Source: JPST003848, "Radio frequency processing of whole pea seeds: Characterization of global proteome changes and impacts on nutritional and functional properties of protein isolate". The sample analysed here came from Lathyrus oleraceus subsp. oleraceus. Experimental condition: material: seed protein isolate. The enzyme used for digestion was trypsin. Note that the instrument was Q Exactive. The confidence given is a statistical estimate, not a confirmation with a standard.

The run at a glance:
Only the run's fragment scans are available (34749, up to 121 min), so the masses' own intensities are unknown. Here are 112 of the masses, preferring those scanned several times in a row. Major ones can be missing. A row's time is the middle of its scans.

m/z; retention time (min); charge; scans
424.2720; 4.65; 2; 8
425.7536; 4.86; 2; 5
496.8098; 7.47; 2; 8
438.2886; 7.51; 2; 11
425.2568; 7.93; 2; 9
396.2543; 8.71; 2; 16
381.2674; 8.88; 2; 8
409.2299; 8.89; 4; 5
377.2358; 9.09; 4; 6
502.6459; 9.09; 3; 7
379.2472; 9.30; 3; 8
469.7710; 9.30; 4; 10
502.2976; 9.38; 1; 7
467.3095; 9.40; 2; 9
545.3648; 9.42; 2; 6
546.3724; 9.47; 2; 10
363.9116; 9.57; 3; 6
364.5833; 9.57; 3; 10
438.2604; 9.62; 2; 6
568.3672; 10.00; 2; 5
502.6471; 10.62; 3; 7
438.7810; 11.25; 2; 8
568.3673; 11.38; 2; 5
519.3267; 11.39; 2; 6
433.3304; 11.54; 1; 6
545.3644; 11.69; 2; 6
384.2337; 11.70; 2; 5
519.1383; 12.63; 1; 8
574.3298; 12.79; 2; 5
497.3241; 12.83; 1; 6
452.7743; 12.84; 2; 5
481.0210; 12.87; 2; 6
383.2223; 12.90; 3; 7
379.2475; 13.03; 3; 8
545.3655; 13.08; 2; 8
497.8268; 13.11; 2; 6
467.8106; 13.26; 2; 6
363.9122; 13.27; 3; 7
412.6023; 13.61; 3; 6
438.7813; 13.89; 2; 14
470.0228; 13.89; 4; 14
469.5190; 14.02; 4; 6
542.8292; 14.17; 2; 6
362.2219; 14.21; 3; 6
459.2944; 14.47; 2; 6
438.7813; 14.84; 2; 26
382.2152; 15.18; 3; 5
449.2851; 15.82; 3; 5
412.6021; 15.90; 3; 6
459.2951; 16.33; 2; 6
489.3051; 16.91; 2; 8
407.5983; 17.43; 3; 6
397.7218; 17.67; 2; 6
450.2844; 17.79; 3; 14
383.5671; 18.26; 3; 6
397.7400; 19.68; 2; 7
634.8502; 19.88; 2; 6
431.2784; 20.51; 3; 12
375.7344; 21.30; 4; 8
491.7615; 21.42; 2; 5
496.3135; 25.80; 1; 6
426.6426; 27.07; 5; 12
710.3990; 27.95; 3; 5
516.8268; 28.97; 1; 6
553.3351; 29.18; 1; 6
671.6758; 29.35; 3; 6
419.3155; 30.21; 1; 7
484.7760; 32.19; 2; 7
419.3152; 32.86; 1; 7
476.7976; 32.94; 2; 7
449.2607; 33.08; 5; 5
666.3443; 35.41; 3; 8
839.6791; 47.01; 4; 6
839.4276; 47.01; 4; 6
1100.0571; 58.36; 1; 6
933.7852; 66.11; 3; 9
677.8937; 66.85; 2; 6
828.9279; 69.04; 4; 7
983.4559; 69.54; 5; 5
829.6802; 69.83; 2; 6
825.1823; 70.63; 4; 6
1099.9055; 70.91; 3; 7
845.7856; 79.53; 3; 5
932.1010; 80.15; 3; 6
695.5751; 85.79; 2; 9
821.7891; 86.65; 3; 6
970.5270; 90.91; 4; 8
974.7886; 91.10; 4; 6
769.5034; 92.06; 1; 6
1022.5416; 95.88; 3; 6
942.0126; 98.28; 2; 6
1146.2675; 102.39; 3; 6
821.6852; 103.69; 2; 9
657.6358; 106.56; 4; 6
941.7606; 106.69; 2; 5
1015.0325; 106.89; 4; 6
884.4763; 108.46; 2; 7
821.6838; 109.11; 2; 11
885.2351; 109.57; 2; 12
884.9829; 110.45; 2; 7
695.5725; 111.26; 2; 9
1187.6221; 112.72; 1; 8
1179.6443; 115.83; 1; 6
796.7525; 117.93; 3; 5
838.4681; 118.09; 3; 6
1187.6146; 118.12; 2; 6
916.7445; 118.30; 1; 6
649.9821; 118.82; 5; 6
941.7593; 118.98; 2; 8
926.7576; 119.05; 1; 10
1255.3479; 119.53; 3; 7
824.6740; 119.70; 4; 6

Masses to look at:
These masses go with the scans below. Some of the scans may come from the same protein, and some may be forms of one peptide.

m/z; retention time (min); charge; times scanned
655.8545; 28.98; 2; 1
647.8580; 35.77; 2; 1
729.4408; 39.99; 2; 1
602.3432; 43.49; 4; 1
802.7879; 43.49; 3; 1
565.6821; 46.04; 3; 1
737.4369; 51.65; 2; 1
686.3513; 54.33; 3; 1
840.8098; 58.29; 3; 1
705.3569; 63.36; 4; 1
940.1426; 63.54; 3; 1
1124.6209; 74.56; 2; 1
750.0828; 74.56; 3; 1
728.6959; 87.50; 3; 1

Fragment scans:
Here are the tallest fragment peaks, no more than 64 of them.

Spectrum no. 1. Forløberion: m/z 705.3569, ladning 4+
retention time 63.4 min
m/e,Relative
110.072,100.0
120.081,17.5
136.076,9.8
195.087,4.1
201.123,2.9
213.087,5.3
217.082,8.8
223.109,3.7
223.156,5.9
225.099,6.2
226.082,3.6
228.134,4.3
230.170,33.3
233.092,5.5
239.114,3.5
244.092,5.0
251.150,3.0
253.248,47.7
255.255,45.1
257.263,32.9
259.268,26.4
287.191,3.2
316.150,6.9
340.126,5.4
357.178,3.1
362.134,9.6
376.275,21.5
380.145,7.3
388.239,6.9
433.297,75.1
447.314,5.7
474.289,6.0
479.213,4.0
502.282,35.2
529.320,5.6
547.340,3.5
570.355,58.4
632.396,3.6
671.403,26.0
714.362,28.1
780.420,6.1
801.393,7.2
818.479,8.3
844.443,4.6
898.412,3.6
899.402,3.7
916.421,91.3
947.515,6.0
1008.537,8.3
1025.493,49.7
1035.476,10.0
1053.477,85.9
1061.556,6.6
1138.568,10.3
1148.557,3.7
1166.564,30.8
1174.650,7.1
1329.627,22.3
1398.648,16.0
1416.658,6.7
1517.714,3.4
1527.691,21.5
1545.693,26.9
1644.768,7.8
Fragment ions:
m/z 376.275: y1
m/z 433.297: y2
m/z 570.355: y3
m/z 671.403: y4
m/z 818.479: y5
m/z 947.515: y6
m/z 1061.556: y7
m/z 1174.650: y8
m/z 287.191: b1
m/z 388.239: b2
m/z 502.282: b3
m/z 714.362: b5
m/z 801.393: b6
m/z 916.421: b7
m/z 1053.477: b8
m/z 1166.564: b9
m/z 1329.627: b10
m/z 1416.658: b11
m/z 1545.693: b12
m/z 1644.768: b13
m/z 898.412: b7-18
m/z 899.402: b7-17
m/z 1035.476: b8-18
m/z 1148.557: b9-18
m/z 1398.648: b11-18
m/z 1527.691: b12-18
m/z 474.289: a3
m/z 1138.568: a9
m/z 1517.714: a12
m/z 195.087: internal-HG
m/z 213.087: internal-PD
m/z 217.082: internal-SE
m/z 223.156: internal-HI-28
m/z 226.082: internal-NE-18
m/z 228.134: internal-LN
m/z 239.114: internal-TH
m/z 244.092: internal-NE
m/z 251.150: internal-HI
m/z 316.150: internal-SEV
m/z 340.126: internal-SDH
m/z 357.178: internal-LNE
m/z 362.134: internal-YSE-18
m/z 380.145: internal-YSE
m/z 479.213: internal-YSEV
m/z 110.072: imm(H)
m/z 120.081: imm(F)
m/z 136.076: imm(Y)
m/z 230.170: cleaved tag
Shortlist:
  (+229.16)-GTNPDSDHIYSEVLNEFTHGK(+229.16): high, 99%
Source protein: EF-hand domain-containing protein (KIW84_074077, A0A9D4VT33)

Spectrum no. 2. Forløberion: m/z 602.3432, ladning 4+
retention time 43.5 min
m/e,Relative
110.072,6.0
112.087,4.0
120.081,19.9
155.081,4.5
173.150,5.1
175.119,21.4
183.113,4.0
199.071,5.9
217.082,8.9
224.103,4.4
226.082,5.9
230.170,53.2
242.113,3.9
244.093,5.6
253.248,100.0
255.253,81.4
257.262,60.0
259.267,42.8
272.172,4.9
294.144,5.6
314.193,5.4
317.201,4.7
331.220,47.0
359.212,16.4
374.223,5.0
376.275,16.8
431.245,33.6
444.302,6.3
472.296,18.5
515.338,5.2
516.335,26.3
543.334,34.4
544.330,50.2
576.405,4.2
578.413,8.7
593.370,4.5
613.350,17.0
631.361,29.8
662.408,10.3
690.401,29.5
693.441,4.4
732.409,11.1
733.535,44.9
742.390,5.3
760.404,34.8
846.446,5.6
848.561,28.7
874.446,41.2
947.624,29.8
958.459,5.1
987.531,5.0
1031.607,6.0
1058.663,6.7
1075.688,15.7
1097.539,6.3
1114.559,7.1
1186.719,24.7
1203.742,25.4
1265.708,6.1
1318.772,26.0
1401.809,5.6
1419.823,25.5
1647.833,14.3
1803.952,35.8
Fragment ions:
m/z 376.275: y1
m/z 733.535: y2
m/z 848.561: y3
m/z 947.624: y4
m/z 1075.688: y5
m/z 1203.742: y6
m/z 1318.772: y7
m/z 1419.823: y8
m/z 317.201: b1
m/z 374.223: b2
m/z 431.245: b3
m/z 544.330: b4
m/z 631.361: b5
m/z 760.404: b6
m/z 874.446: b7
m/z 987.531: b8
m/z 1058.663: y5-17
m/z 1186.719: y6-17
m/z 593.370: y6-18^2+
m/z 1401.809: y8-18
m/z 613.350: b5-18
m/z 742.390: b6-18
m/z 516.335: a4
m/z 732.409: a6
m/z 846.446: a7
m/z 230.170: cleaved tag
Shortlist:
  (+229.16)-SGGLSENLTDQQVDK(+229.16)K(+229.16): high, 99%
Source protein: 6-phosphogluconate dehydrogenase, decarboxylating (KIW84_035858, A0A9D4Y793)

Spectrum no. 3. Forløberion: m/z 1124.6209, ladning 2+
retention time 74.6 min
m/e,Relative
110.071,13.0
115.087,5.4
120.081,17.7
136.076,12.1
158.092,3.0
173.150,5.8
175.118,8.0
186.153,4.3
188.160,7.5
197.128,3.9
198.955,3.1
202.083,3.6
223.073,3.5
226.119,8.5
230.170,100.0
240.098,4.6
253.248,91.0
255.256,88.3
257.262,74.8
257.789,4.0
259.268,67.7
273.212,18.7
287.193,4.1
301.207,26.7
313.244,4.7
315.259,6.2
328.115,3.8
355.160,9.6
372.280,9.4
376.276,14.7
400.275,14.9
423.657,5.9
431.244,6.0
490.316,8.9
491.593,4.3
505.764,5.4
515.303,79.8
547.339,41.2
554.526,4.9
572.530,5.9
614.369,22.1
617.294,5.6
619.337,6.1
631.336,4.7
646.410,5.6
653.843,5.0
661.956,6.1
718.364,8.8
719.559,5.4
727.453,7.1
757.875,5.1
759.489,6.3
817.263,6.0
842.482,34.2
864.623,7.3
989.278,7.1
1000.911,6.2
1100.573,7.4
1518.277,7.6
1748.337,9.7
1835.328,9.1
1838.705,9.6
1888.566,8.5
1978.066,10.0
Fragment ions:
m/z 376.276: y1
m/z 490.316: y2
m/z 547.339: y3
m/z 646.410: y4
m/z 759.489: y5
m/z 301.207: b1
m/z 400.275: b2
m/z 515.303: b3
m/z 614.369: b4
m/z 727.453: b5
m/z 842.482: b6
m/z 1100.573: b9
m/z 273.212: a1
m/z 372.280: a2
m/z 230.170: cleaved tag
Shortlist:
  (+229.16)-AVDVLDGSNIM(+15.99)ELVGNK(+229.16): high, 99%
Source protein: EF-hand domain-containing protein (KIW84_074077, A0A9D4VT33)

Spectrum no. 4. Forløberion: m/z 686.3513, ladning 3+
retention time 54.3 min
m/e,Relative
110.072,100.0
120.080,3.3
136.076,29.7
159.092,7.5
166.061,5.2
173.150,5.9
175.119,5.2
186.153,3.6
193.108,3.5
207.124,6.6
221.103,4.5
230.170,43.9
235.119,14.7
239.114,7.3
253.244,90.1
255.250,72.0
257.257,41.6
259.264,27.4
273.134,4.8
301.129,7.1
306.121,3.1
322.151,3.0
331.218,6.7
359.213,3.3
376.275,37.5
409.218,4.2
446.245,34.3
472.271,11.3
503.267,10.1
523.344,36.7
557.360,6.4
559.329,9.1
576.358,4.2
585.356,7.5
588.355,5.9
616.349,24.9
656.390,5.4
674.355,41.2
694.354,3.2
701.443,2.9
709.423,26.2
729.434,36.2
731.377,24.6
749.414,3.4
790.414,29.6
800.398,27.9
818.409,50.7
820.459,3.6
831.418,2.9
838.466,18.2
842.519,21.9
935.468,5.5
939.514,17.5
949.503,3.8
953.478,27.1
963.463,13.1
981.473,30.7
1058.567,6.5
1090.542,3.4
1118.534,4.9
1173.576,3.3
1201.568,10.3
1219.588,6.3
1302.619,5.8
Fragment ions:
m/z 376.275: y1
m/z 523.344: y2
m/z 709.423: y3
m/z 838.466: y4
m/z 939.514: y5
m/z 331.218: b1
m/z 446.245: b2
m/z 559.329: b3
m/z 674.355: b4
m/z 731.377: b5
m/z 818.409: b6
m/z 981.473: b7
m/z 1118.534: b8
m/z 1219.588: b9
m/z 820.459: y4-18
m/z 1058.567: y6-18
m/z 800.398: b6-18
m/z 963.463: b7-18
m/z 1201.568: b9-18
m/z 790.414: a6
m/z 953.478: a7
m/z 1090.542: a8
m/z 221.103: internal-HT-18
m/z 239.114: internal-HT
m/z 273.134: internal-YH-28
m/z 301.129: internal-YH
m/z 110.072: imm(H)
m/z 120.080: imm(F)
m/z 136.076: imm(Y)
m/z 159.092: imm(W)
m/z 230.170: cleaved tag
Shortlist:
  (+229.16)-TDIDGSYHTEWFK(+229.16): high, 99%
Source protein: 6-phosphogluconate dehydrogenase, decarboxylating (KIW84_035858, A0A9D4Y793)

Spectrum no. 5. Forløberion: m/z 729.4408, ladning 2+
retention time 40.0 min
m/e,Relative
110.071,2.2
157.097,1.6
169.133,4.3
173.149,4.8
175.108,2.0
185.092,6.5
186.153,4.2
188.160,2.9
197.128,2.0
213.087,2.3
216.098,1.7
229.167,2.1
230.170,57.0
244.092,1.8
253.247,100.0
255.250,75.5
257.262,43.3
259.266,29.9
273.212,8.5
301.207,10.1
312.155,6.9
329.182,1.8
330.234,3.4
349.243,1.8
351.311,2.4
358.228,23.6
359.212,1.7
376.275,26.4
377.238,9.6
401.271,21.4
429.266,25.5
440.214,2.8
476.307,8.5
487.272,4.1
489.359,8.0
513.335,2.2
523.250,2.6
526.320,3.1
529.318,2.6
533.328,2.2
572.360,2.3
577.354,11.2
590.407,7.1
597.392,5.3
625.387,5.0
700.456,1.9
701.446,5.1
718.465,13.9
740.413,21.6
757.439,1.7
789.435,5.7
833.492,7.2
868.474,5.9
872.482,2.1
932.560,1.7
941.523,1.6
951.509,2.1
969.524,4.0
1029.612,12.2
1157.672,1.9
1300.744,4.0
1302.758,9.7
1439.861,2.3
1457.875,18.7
Fragment ions:
m/z 376.275: y1
m/z 489.359: y2
m/z 590.407: y3
m/z 718.465: y4
m/z 833.492: y5
m/z 932.560: y6
m/z 1029.612: y7
m/z 1157.672: y9
m/z 301.207: b1
m/z 358.228: b2
m/z 429.266: b3
m/z 526.320: b4
m/z 625.387: b5
m/z 740.413: b6
m/z 868.474: b7
m/z 969.524: b8
m/z 700.456: y4-18
m/z 951.509: b8-18
m/z 273.212: a1
m/z 330.234: a2
m/z 401.271: a3
m/z 597.392: a5
m/z 941.523: a8
m/z 1457.875: parent
m/z 312.155: internal-PVD
m/z 440.214: internal-PVDQ
m/z 230.170: cleaved tag
Shortlist:
  (+229.16)-AGAPVDQTIK(+229.16): high, 99%
Source protein: 6-phosphogluconate dehydrogenase, decarboxylating (KIW84_035858, A0A9D4Y793)

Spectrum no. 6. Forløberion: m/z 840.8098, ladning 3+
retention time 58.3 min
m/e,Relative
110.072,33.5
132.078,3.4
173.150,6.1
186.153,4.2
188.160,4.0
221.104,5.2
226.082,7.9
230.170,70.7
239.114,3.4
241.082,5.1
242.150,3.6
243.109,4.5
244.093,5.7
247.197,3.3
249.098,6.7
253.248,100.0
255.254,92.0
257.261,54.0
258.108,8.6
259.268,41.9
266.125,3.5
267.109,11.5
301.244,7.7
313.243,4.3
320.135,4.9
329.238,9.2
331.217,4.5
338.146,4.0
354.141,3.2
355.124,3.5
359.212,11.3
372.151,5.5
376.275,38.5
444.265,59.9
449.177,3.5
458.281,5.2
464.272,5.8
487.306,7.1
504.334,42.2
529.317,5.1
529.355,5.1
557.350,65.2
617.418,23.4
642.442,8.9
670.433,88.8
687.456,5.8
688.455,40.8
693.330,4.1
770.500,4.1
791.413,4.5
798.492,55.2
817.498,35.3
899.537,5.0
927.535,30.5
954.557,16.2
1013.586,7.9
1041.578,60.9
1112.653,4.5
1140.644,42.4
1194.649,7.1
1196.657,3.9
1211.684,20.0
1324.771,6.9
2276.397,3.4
Fragment ions:
m/z 376.275: y1
m/z 504.334: y2
m/z 617.418: y3
m/z 688.455: y4
m/z 817.498: y5
m/z 954.557: y6
m/z 1196.657: y8
m/z 329.238: b1
m/z 444.265: b2
m/z 557.350: b3
m/z 670.433: b4
m/z 798.492: b5
m/z 927.535: b6
m/z 1041.578: b7
m/z 1140.644: b8
m/z 1211.684: b9
m/z 1324.771: b10
m/z 487.306: y2-17
m/z 1194.649: b9-17
m/z 301.244: a1
m/z 529.355: a3
m/z 642.442: a4
m/z 770.500: a5
m/z 899.537: a6
m/z 1013.586: a7
m/z 1112.653: a8
m/z 226.082: internal-EN-18
m/z 239.114: internal-HE-28
m/z 242.150: internal-IQ
m/z 243.109: internal-NQ
m/z 244.093: internal-EN
m/z 249.098: internal-HE-18
m/z 258.108: internal-QE
m/z 266.125: internal-QH
m/z 267.109: internal-HE
m/z 320.135: internal-HEA-18
m/z 338.146: internal-HEA
m/z 354.141: internal-QEN-18
m/z 372.151: internal-QEN
m/z 110.072: imm(H)
m/z 230.170: cleaved tag
Shortlist:
  (+229.16)-VDLIQENVAINQHEAIQK(+229.16): high, 99%
Source protein: protein-synthesizing GTPase (KIW84_010180, A0A9D4YLI5)

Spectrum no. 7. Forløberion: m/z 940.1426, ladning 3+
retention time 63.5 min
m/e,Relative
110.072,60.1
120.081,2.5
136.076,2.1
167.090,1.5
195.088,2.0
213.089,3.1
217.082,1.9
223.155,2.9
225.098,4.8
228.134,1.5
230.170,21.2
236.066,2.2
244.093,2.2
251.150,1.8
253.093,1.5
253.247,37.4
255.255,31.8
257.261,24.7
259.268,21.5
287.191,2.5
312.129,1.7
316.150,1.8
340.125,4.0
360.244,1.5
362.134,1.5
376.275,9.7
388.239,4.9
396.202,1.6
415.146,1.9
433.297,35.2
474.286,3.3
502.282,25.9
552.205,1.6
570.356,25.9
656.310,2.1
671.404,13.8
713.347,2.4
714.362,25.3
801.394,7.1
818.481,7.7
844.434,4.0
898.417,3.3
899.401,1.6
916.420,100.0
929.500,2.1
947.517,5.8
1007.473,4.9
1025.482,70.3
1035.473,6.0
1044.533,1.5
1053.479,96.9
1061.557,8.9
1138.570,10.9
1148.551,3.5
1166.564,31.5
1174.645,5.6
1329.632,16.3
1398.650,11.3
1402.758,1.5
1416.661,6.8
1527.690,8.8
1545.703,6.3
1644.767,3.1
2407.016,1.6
The same neutral mass as scan 1, in a different charge state and at about the same time. Shared peaks include that scan's b13, y1, y2, y3, y4, y6, y7 and y8.
Fragment ions:
m/z 376.275: y1
m/z 433.297: y2
m/z 570.356: y3
m/z 671.404: y4
m/z 947.517: y6
m/z 1061.557: y7
m/z 1174.645: y8
m/z 1402.758: y10
m/z 287.191: b1
m/z 388.239: b2
m/z 502.282: b3
m/z 714.362: b5
m/z 801.394: b6
m/z 916.420: b7
m/z 1053.479: b8
m/z 1166.564: b9
m/z 1329.632: b10
m/z 1416.661: b11
m/z 1545.703: b12
m/z 1644.767: b13
m/z 929.500: y6-18
m/z 1044.533: y7-17
m/z 898.417: b7-18
m/z 899.401: b7-17
m/z 1035.473: b8-18
m/z 1148.551: b9-18
m/z 656.310: b10-18^2+
m/z 1398.650: b11-18
m/z 1527.690: b12-18
m/z 360.244: a2
m/z 474.286: a3
m/z 1025.482: a8
m/z 1138.570: a9
m/z 195.088: internal-HG
m/z 213.089: internal-PD
m/z 217.082: internal-SE
m/z 223.155: internal-HI-28
m/z 225.098: internal-DH-28
m/z 228.134: internal-LN
m/z 244.093: internal-NE
m/z 251.150: internal-HI
m/z 253.093: internal-DH
m/z 316.150: internal-SEV
m/z 340.125: internal-SDH
m/z 415.146: internal-PDSD
m/z 552.205: internal-PDSDH
m/z 110.072: imm(H)
m/z 120.081: imm(F)
m/z 136.076: imm(Y)
m/z 230.170: cleaved tag
Shortlist:
  (+229.16)-GTNPDSDHIYSEVLNEFTHGK(+229.16): high, 99%
Source protein: EF-hand domain-containing protein (KIW84_074077, A0A9D4VT33)

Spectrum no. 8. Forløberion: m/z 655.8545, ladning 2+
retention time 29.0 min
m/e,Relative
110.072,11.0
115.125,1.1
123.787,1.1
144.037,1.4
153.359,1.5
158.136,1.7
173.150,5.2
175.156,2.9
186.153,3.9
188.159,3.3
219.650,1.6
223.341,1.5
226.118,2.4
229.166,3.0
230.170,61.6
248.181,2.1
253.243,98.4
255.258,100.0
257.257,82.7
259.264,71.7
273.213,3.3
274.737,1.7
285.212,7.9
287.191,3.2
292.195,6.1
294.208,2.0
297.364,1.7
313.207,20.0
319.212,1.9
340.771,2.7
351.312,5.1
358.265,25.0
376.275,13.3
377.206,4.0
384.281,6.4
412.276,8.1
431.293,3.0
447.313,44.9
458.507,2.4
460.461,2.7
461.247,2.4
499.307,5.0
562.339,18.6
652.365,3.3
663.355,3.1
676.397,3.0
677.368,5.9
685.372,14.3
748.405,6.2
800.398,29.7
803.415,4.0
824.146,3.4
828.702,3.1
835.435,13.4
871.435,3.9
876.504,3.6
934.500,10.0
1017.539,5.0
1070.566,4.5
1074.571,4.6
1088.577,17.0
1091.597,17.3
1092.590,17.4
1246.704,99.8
Fragment ions:
m/z 376.275: y1
m/z 447.313: y2
m/z 562.339: y3
m/z 677.368: y4
m/z 748.405: y5
m/z 835.435: y6
m/z 934.500: y7
m/z 377.206: b1
m/z 358.265: y1-18
m/z 412.276: b2-64
m/z 499.307: b3-64
m/z 685.372: b5-64
m/z 800.398: b6-64
m/z 871.435: b7-64
m/z 230.170: cleaved tag
Shortlist:
  (+229.16)-M(+15.99)VSADDAK(+229.16): fairly high, 90%
Source protein: EF-hand domain-containing protein (KIW84_074077, A0A9D4VT33)

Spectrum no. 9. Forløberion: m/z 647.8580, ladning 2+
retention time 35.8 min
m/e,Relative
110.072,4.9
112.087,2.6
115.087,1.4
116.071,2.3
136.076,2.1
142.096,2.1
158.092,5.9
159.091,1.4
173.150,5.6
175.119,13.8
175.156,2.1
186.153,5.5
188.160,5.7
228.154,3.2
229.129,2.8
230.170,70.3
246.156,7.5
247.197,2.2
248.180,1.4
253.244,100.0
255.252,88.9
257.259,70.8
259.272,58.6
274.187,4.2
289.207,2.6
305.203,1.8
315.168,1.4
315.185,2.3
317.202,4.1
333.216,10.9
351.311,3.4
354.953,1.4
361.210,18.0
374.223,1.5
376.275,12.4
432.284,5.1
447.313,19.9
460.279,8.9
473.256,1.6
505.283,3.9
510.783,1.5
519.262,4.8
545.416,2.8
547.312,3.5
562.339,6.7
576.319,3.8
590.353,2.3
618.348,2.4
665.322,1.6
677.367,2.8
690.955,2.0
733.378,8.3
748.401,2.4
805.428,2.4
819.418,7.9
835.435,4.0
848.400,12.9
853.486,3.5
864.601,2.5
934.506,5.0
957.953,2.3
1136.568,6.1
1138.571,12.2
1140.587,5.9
Against scan 8, this peptide measures about 15.99 Da lighter. The peaks in common include that scan's y1, y2, y3, y4, y5, y6 and y7. Moved by the same mass: scan 8's b1 to 361.210.
Fragment ions:
m/z 376.275: y1
m/z 447.313: y2
m/z 562.339: y3
m/z 677.367: y4
m/z 748.401: y5
m/z 835.435: y6
m/z 934.506: y7
m/z 361.210: b1
m/z 460.279: b2
m/z 547.312: b3
m/z 618.348: b4
m/z 733.378: b5
m/z 848.400: b6
m/z 333.216: a1
m/z 432.284: a2
m/z 590.353: a4
m/z 230.170: cleaved tag
Shortlist:
  (+229.16)-MVSADDAK(+229.16): high, 99%
Source protein: EF-hand domain-containing protein (KIW84_074077, A0A9D4VT33)

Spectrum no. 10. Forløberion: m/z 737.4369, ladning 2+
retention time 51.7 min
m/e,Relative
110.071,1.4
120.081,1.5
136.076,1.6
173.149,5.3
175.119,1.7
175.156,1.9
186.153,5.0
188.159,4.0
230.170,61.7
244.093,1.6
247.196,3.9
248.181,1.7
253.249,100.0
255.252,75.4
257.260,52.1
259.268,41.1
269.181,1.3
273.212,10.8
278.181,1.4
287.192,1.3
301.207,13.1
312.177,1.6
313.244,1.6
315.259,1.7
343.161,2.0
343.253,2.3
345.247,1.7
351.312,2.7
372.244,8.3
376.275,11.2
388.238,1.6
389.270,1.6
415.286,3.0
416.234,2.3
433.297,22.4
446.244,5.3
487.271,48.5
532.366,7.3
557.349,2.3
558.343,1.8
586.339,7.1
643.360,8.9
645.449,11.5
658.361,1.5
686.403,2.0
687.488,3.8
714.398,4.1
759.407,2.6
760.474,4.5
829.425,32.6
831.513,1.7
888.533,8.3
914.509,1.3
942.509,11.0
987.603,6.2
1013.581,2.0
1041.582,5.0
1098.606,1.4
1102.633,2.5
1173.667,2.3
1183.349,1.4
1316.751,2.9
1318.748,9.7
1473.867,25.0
Fragment ions:
m/z 376.275: y1
m/z 433.297: y2
m/z 532.366: y3
m/z 645.449: y4
m/z 760.474: y5
m/z 831.513: y6
m/z 888.533: y7
m/z 987.603: y8
m/z 1102.633: y9
m/z 1173.667: y10
m/z 301.207: b1
m/z 372.244: b2
m/z 487.271: b3
m/z 586.339: b4
m/z 643.360: b5
m/z 714.398: b6
m/z 829.425: b7
m/z 942.509: b8
m/z 1041.582: b9
m/z 1098.606: b10
m/z 415.286: y2-18
m/z 273.212: a1
m/z 558.343: a4
m/z 686.403: a6
m/z 914.509: a8
m/z 1013.581: a9
m/z 1473.867: parent
m/z 244.093: internal-GAD
m/z 343.161: internal-ADVG
m/z 230.170: cleaved tag
Shortlist:
  (+229.16)-AADVGADLVGK(+229.16): high, 99%
Source protein: H(+)-exporting diphosphatase (KIW84_041225, A0A9D4X9E0)

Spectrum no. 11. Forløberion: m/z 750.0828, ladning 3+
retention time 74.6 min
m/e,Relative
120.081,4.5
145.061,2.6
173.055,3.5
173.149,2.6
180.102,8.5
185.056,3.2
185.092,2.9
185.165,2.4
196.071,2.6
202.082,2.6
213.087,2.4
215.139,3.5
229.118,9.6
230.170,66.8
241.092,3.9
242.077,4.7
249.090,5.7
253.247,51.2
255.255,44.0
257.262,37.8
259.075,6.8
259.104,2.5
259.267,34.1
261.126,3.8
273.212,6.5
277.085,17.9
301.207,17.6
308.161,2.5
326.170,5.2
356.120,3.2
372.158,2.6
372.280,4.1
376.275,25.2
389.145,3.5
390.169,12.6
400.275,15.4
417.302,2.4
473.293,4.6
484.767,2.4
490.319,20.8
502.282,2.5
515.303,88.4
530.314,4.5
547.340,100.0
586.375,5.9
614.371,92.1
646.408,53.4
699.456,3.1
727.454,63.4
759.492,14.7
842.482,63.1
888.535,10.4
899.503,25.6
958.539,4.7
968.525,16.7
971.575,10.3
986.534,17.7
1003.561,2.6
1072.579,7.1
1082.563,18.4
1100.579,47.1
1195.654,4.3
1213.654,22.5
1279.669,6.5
The same neutral mass as scan 3, at another charge and at about the same time. Shared peaks include that scan's b5, b6, b9, y1, y2, y3, y4 and y5.
Fragment ions:
m/z 376.275: y1
m/z 490.319: y2
m/z 547.340: y3
m/z 646.408: y4
m/z 759.492: y5
m/z 888.535: y6
m/z 301.207: b1
m/z 400.275: b2
m/z 515.303: b3
m/z 614.371: b4
m/z 727.454: b5
m/z 842.482: b6
m/z 899.503: b7
m/z 986.534: b8
m/z 1100.579: b9
m/z 1213.654: b10
m/z 473.293: y2-17
m/z 530.314: y3-17
m/z 971.575: y7-64
m/z 968.525: b8-18
m/z 1082.563: b9-18
m/z 1195.654: b10-18
m/z 273.212: a1
m/z 372.280: a2
m/z 586.375: a4
m/z 699.456: a5
m/z 958.539: a8
m/z 1072.579: a9
m/z 145.061: internal-GS
m/z 173.055: internal-DG
m/z 202.082: internal-SN
m/z 229.118: internal-LD
m/z 241.092: internal-GSN-18
m/z 249.090: internal-M(+15.99)E-28
m/z 259.075: internal-M(+15.99)E-18
m/z 259.104: internal-GSN
m/z 261.126: internal-IM(+15.99)
m/z 277.085: internal-M(+15.99)E
m/z 372.158: internal-IM(+15.99)E-18
m/z 390.169: internal-IM(+15.99)E
m/z 230.170: cleaved tag
Shortlist:
  (+229.16)-AVDVLDGSNIM(+15.99)ELVGNK(+229.16): high, 99%
Source protein: EF-hand domain-containing protein (KIW84_074077, A0A9D4VT33)

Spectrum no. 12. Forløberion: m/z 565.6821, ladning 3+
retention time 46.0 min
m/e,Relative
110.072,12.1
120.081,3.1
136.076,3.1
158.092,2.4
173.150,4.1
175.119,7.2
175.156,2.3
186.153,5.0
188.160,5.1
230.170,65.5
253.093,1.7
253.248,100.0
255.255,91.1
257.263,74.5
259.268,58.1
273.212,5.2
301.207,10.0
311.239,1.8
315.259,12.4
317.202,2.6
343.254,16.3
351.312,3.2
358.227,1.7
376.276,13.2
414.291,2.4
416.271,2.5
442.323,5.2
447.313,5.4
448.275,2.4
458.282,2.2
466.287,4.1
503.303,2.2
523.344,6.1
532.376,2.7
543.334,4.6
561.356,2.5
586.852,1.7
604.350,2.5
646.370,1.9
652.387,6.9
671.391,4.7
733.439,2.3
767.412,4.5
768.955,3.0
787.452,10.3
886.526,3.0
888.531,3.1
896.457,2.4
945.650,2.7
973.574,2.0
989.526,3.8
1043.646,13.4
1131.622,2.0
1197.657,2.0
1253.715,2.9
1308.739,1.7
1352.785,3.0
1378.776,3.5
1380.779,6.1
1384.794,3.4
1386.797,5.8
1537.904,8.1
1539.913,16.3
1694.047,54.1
Fragment ions:
m/z 376.276: y1
m/z 523.344: y2
m/z 652.387: y3
m/z 767.412: y4
m/z 896.457: y5
m/z 1253.715: y6
m/z 1352.785: y7
m/z 343.254: b1
m/z 442.323: b2
m/z 1043.646: b5
m/z 586.852: b6^2+
m/z 315.259: a1
m/z 120.081: imm(F)
m/z 230.170: cleaved tag
Shortlist:
  (+229.16)-LVK(+229.16)EDEFK(+229.16): fairly high, 90%
Source protein: EF-hand domain-containing protein (KIW84_074077, A0A9D4VT33)

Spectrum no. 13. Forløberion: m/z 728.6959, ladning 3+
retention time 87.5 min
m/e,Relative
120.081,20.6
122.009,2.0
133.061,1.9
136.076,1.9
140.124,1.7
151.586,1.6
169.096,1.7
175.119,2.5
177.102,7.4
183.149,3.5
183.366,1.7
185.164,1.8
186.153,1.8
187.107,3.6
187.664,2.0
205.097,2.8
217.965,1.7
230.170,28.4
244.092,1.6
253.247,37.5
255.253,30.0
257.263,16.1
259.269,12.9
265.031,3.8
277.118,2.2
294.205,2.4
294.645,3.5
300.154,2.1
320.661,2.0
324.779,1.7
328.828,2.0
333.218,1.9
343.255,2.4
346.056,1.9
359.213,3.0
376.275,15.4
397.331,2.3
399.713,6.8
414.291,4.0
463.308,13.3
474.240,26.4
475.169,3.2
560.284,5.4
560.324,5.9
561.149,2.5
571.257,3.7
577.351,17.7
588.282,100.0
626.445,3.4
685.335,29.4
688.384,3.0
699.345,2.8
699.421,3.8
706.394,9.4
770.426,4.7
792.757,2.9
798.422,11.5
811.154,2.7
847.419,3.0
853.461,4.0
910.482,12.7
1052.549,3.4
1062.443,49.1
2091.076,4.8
Fragment ions:
m/z 376.275: y1
m/z 463.308: y2
m/z 577.351: y3
m/z 706.394: y4
m/z 853.461: y5
m/z 910.482: y6
m/z 359.213: b1
m/z 474.240: b2
m/z 588.282: b3
m/z 685.335: b4
m/z 798.422: b5
m/z 1062.443: b7
m/z 560.324: y3-17
m/z 688.384: y4-18
m/z 571.257: b3-17
m/z 560.284: a3
m/z 770.426: a5
m/z 177.102: internal-GF-28
m/z 205.097: internal-GF
m/z 244.092: internal-EN
m/z 265.031: internal-C[+45.9877]D
m/z 277.118: internal-FE
m/z 475.169: internal-PLC[+45.9877]D
m/z 120.081: imm(F)
m/z 230.170: cleaved tag
Shortlist:
  [+229.1629]-EDNPLC[+45.9877]DVLGFENSK[+229.1629]: fairly high, 90%
Source protein: protein-synthesizing GTPase (KIW84_010180, A0A9D4YLI5)

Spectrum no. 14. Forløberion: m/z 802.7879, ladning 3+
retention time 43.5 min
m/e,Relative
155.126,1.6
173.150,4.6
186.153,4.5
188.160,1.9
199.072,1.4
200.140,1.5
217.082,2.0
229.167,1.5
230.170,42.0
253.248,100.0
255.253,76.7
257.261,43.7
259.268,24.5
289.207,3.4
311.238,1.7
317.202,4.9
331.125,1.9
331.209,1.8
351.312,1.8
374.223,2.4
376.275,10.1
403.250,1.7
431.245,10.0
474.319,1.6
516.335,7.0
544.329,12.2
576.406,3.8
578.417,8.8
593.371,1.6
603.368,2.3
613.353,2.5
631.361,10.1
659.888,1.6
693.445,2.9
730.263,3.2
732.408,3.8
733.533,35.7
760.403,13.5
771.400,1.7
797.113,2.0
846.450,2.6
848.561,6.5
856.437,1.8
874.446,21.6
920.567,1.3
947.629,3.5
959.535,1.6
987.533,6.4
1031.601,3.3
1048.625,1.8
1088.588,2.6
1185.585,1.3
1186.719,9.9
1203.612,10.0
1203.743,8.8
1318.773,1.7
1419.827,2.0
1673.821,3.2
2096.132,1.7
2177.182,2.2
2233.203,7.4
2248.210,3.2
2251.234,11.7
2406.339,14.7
The same neutral mass as scan 2, at another charge and at about the same time. Shared peaks include scan 2's b8, y1, y2, y3, y4, y6, y7 and y8.
Fragment ions:
m/z 376.275: y1
m/z 733.533: y2
m/z 848.561: y3
m/z 947.629: y4
m/z 474.319: y4^2+
m/z 1203.743: y6
m/z 1318.773: y7
m/z 659.888: y7^2+
m/z 1419.827: y8
m/z 317.202: b1
m/z 374.223: b2
m/z 431.245: b3
m/z 544.329: b4
m/z 631.361: b5
m/z 760.403: b6
m/z 874.446: b7
m/z 987.533: b8
m/z 1088.588: b9
m/z 1203.612: b10
m/z 1673.821: b14
m/z 1186.719: y6-17
m/z 593.371: y6-18^2+
m/z 613.353: b5-18
m/z 856.437: b7-18
m/z 1185.585: b10-18
m/z 289.207: a1
m/z 403.250: a3
m/z 516.335: a4
m/z 603.368: a5
m/z 732.408: a6
m/z 846.450: a7
m/z 959.535: a8
m/z 797.113: parent-17^3+
m/z 2406.339: parent
m/z 331.125: internal-SEN
m/z 230.170: cleaved tag
Shortlist:
  (+229.16)-SGGLSENLTDQQVDK(+229.16)K(+229.16): high, 99%
Source protein: 6-phosphogluconate dehydrogenase, decarboxylating (KIW84_035858, A0A9D4Y793)

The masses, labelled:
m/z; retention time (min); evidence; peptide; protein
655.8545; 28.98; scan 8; (+229.16)-M(+15.99)VSADDAK(+229.16); EF-hand domain-containing protein (A0A9D4VT33)
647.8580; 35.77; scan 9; (+229.16)-MVSADDAK(+229.16); EF-hand domain-containing protein (A0A9D4VT33)
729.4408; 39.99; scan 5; (+229.16)-AGAPVDQTIK(+229.16); 6-phosphogluconate dehydrogenase, decarboxylating (A0A9D4Y793)
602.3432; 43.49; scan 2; (+229.16)-SGGLSENLTDQQVDK(+229.16)K(+229.16); 6-phosphogluconate dehydrogenase, decarboxylating (A0A9D4Y793)
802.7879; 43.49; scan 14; (+229.16)-SGGLSENLTDQQVDK(+229.16)K(+229.16); 6-phosphogluconate dehydrogenase, decarboxylating (A0A9D4Y793)
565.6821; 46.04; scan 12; (+229.16)-LVK(+229.16)EDEFK(+229.16); EF-hand domain-containing protein (A0A9D4VT33)
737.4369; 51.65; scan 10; (+229.16)-AADVGADLVGK(+229.16); H(+)-exporting diphosphatase (A0A9D4X9E0)
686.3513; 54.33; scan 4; (+229.16)-TDIDGSYHTEWFK(+229.16); 6-phosphogluconate dehydrogenase, decarboxylating (A0A9D4Y793)
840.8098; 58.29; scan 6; (+229.16)-VDLIQENVAINQHEAIQK(+229.16); protein-synthesizing GTPase (A0A9D4YLI5)
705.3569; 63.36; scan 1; (+229.16)-GTNPDSDHIYSEVLNEFTHGK(+229.16); EF-hand domain-containing protein (A0A9D4VT33)
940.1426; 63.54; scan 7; (+229.16)-GTNPDSDHIYSEVLNEFTHGK(+229.16); EF-hand domain-containing protein (A0A9D4VT33)
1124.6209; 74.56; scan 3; (+229.16)-AVDVLDGSNIM(+15.99)ELVGNK(+229.16); EF-hand domain-containing protein (A0A9D4VT33)
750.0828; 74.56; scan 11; (+229.16)-AVDVLDGSNIM(+15.99)ELVGNK(+229.16); EF-hand domain-containing protein (A0A9D4VT33)
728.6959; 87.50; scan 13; [+229.1629]-EDNPLC[+45.9877]DVLGFENSK[+229.1629]; protein-synthesizing GTPase (A0A9D4YLI5)

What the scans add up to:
- Scans 1, 3, 7, 8, 9, 11 and 12: 4 peptides of EF-hand domain-containing protein (KIW84_074077, A0A9D4VT33). These scans cover residues 8-24, 68-88 and 305-320 of its 369 residues.
- Scans 2, 4, 5 and 14: 3 peptides of 6-phosphogluconate dehydrogenase, decarboxylating (KIW84_035858, A0A9D4Y793). These scans cover residues 81-90, 311-326 and 467-479 of its 486 residues.
- Scans 6 and 13: 2 peptides of protein-synthesizing GTPase (KIW84_010180, A0A9D4YLI5). These scans cover residues 205-219 and 288-305 of its 570 residues.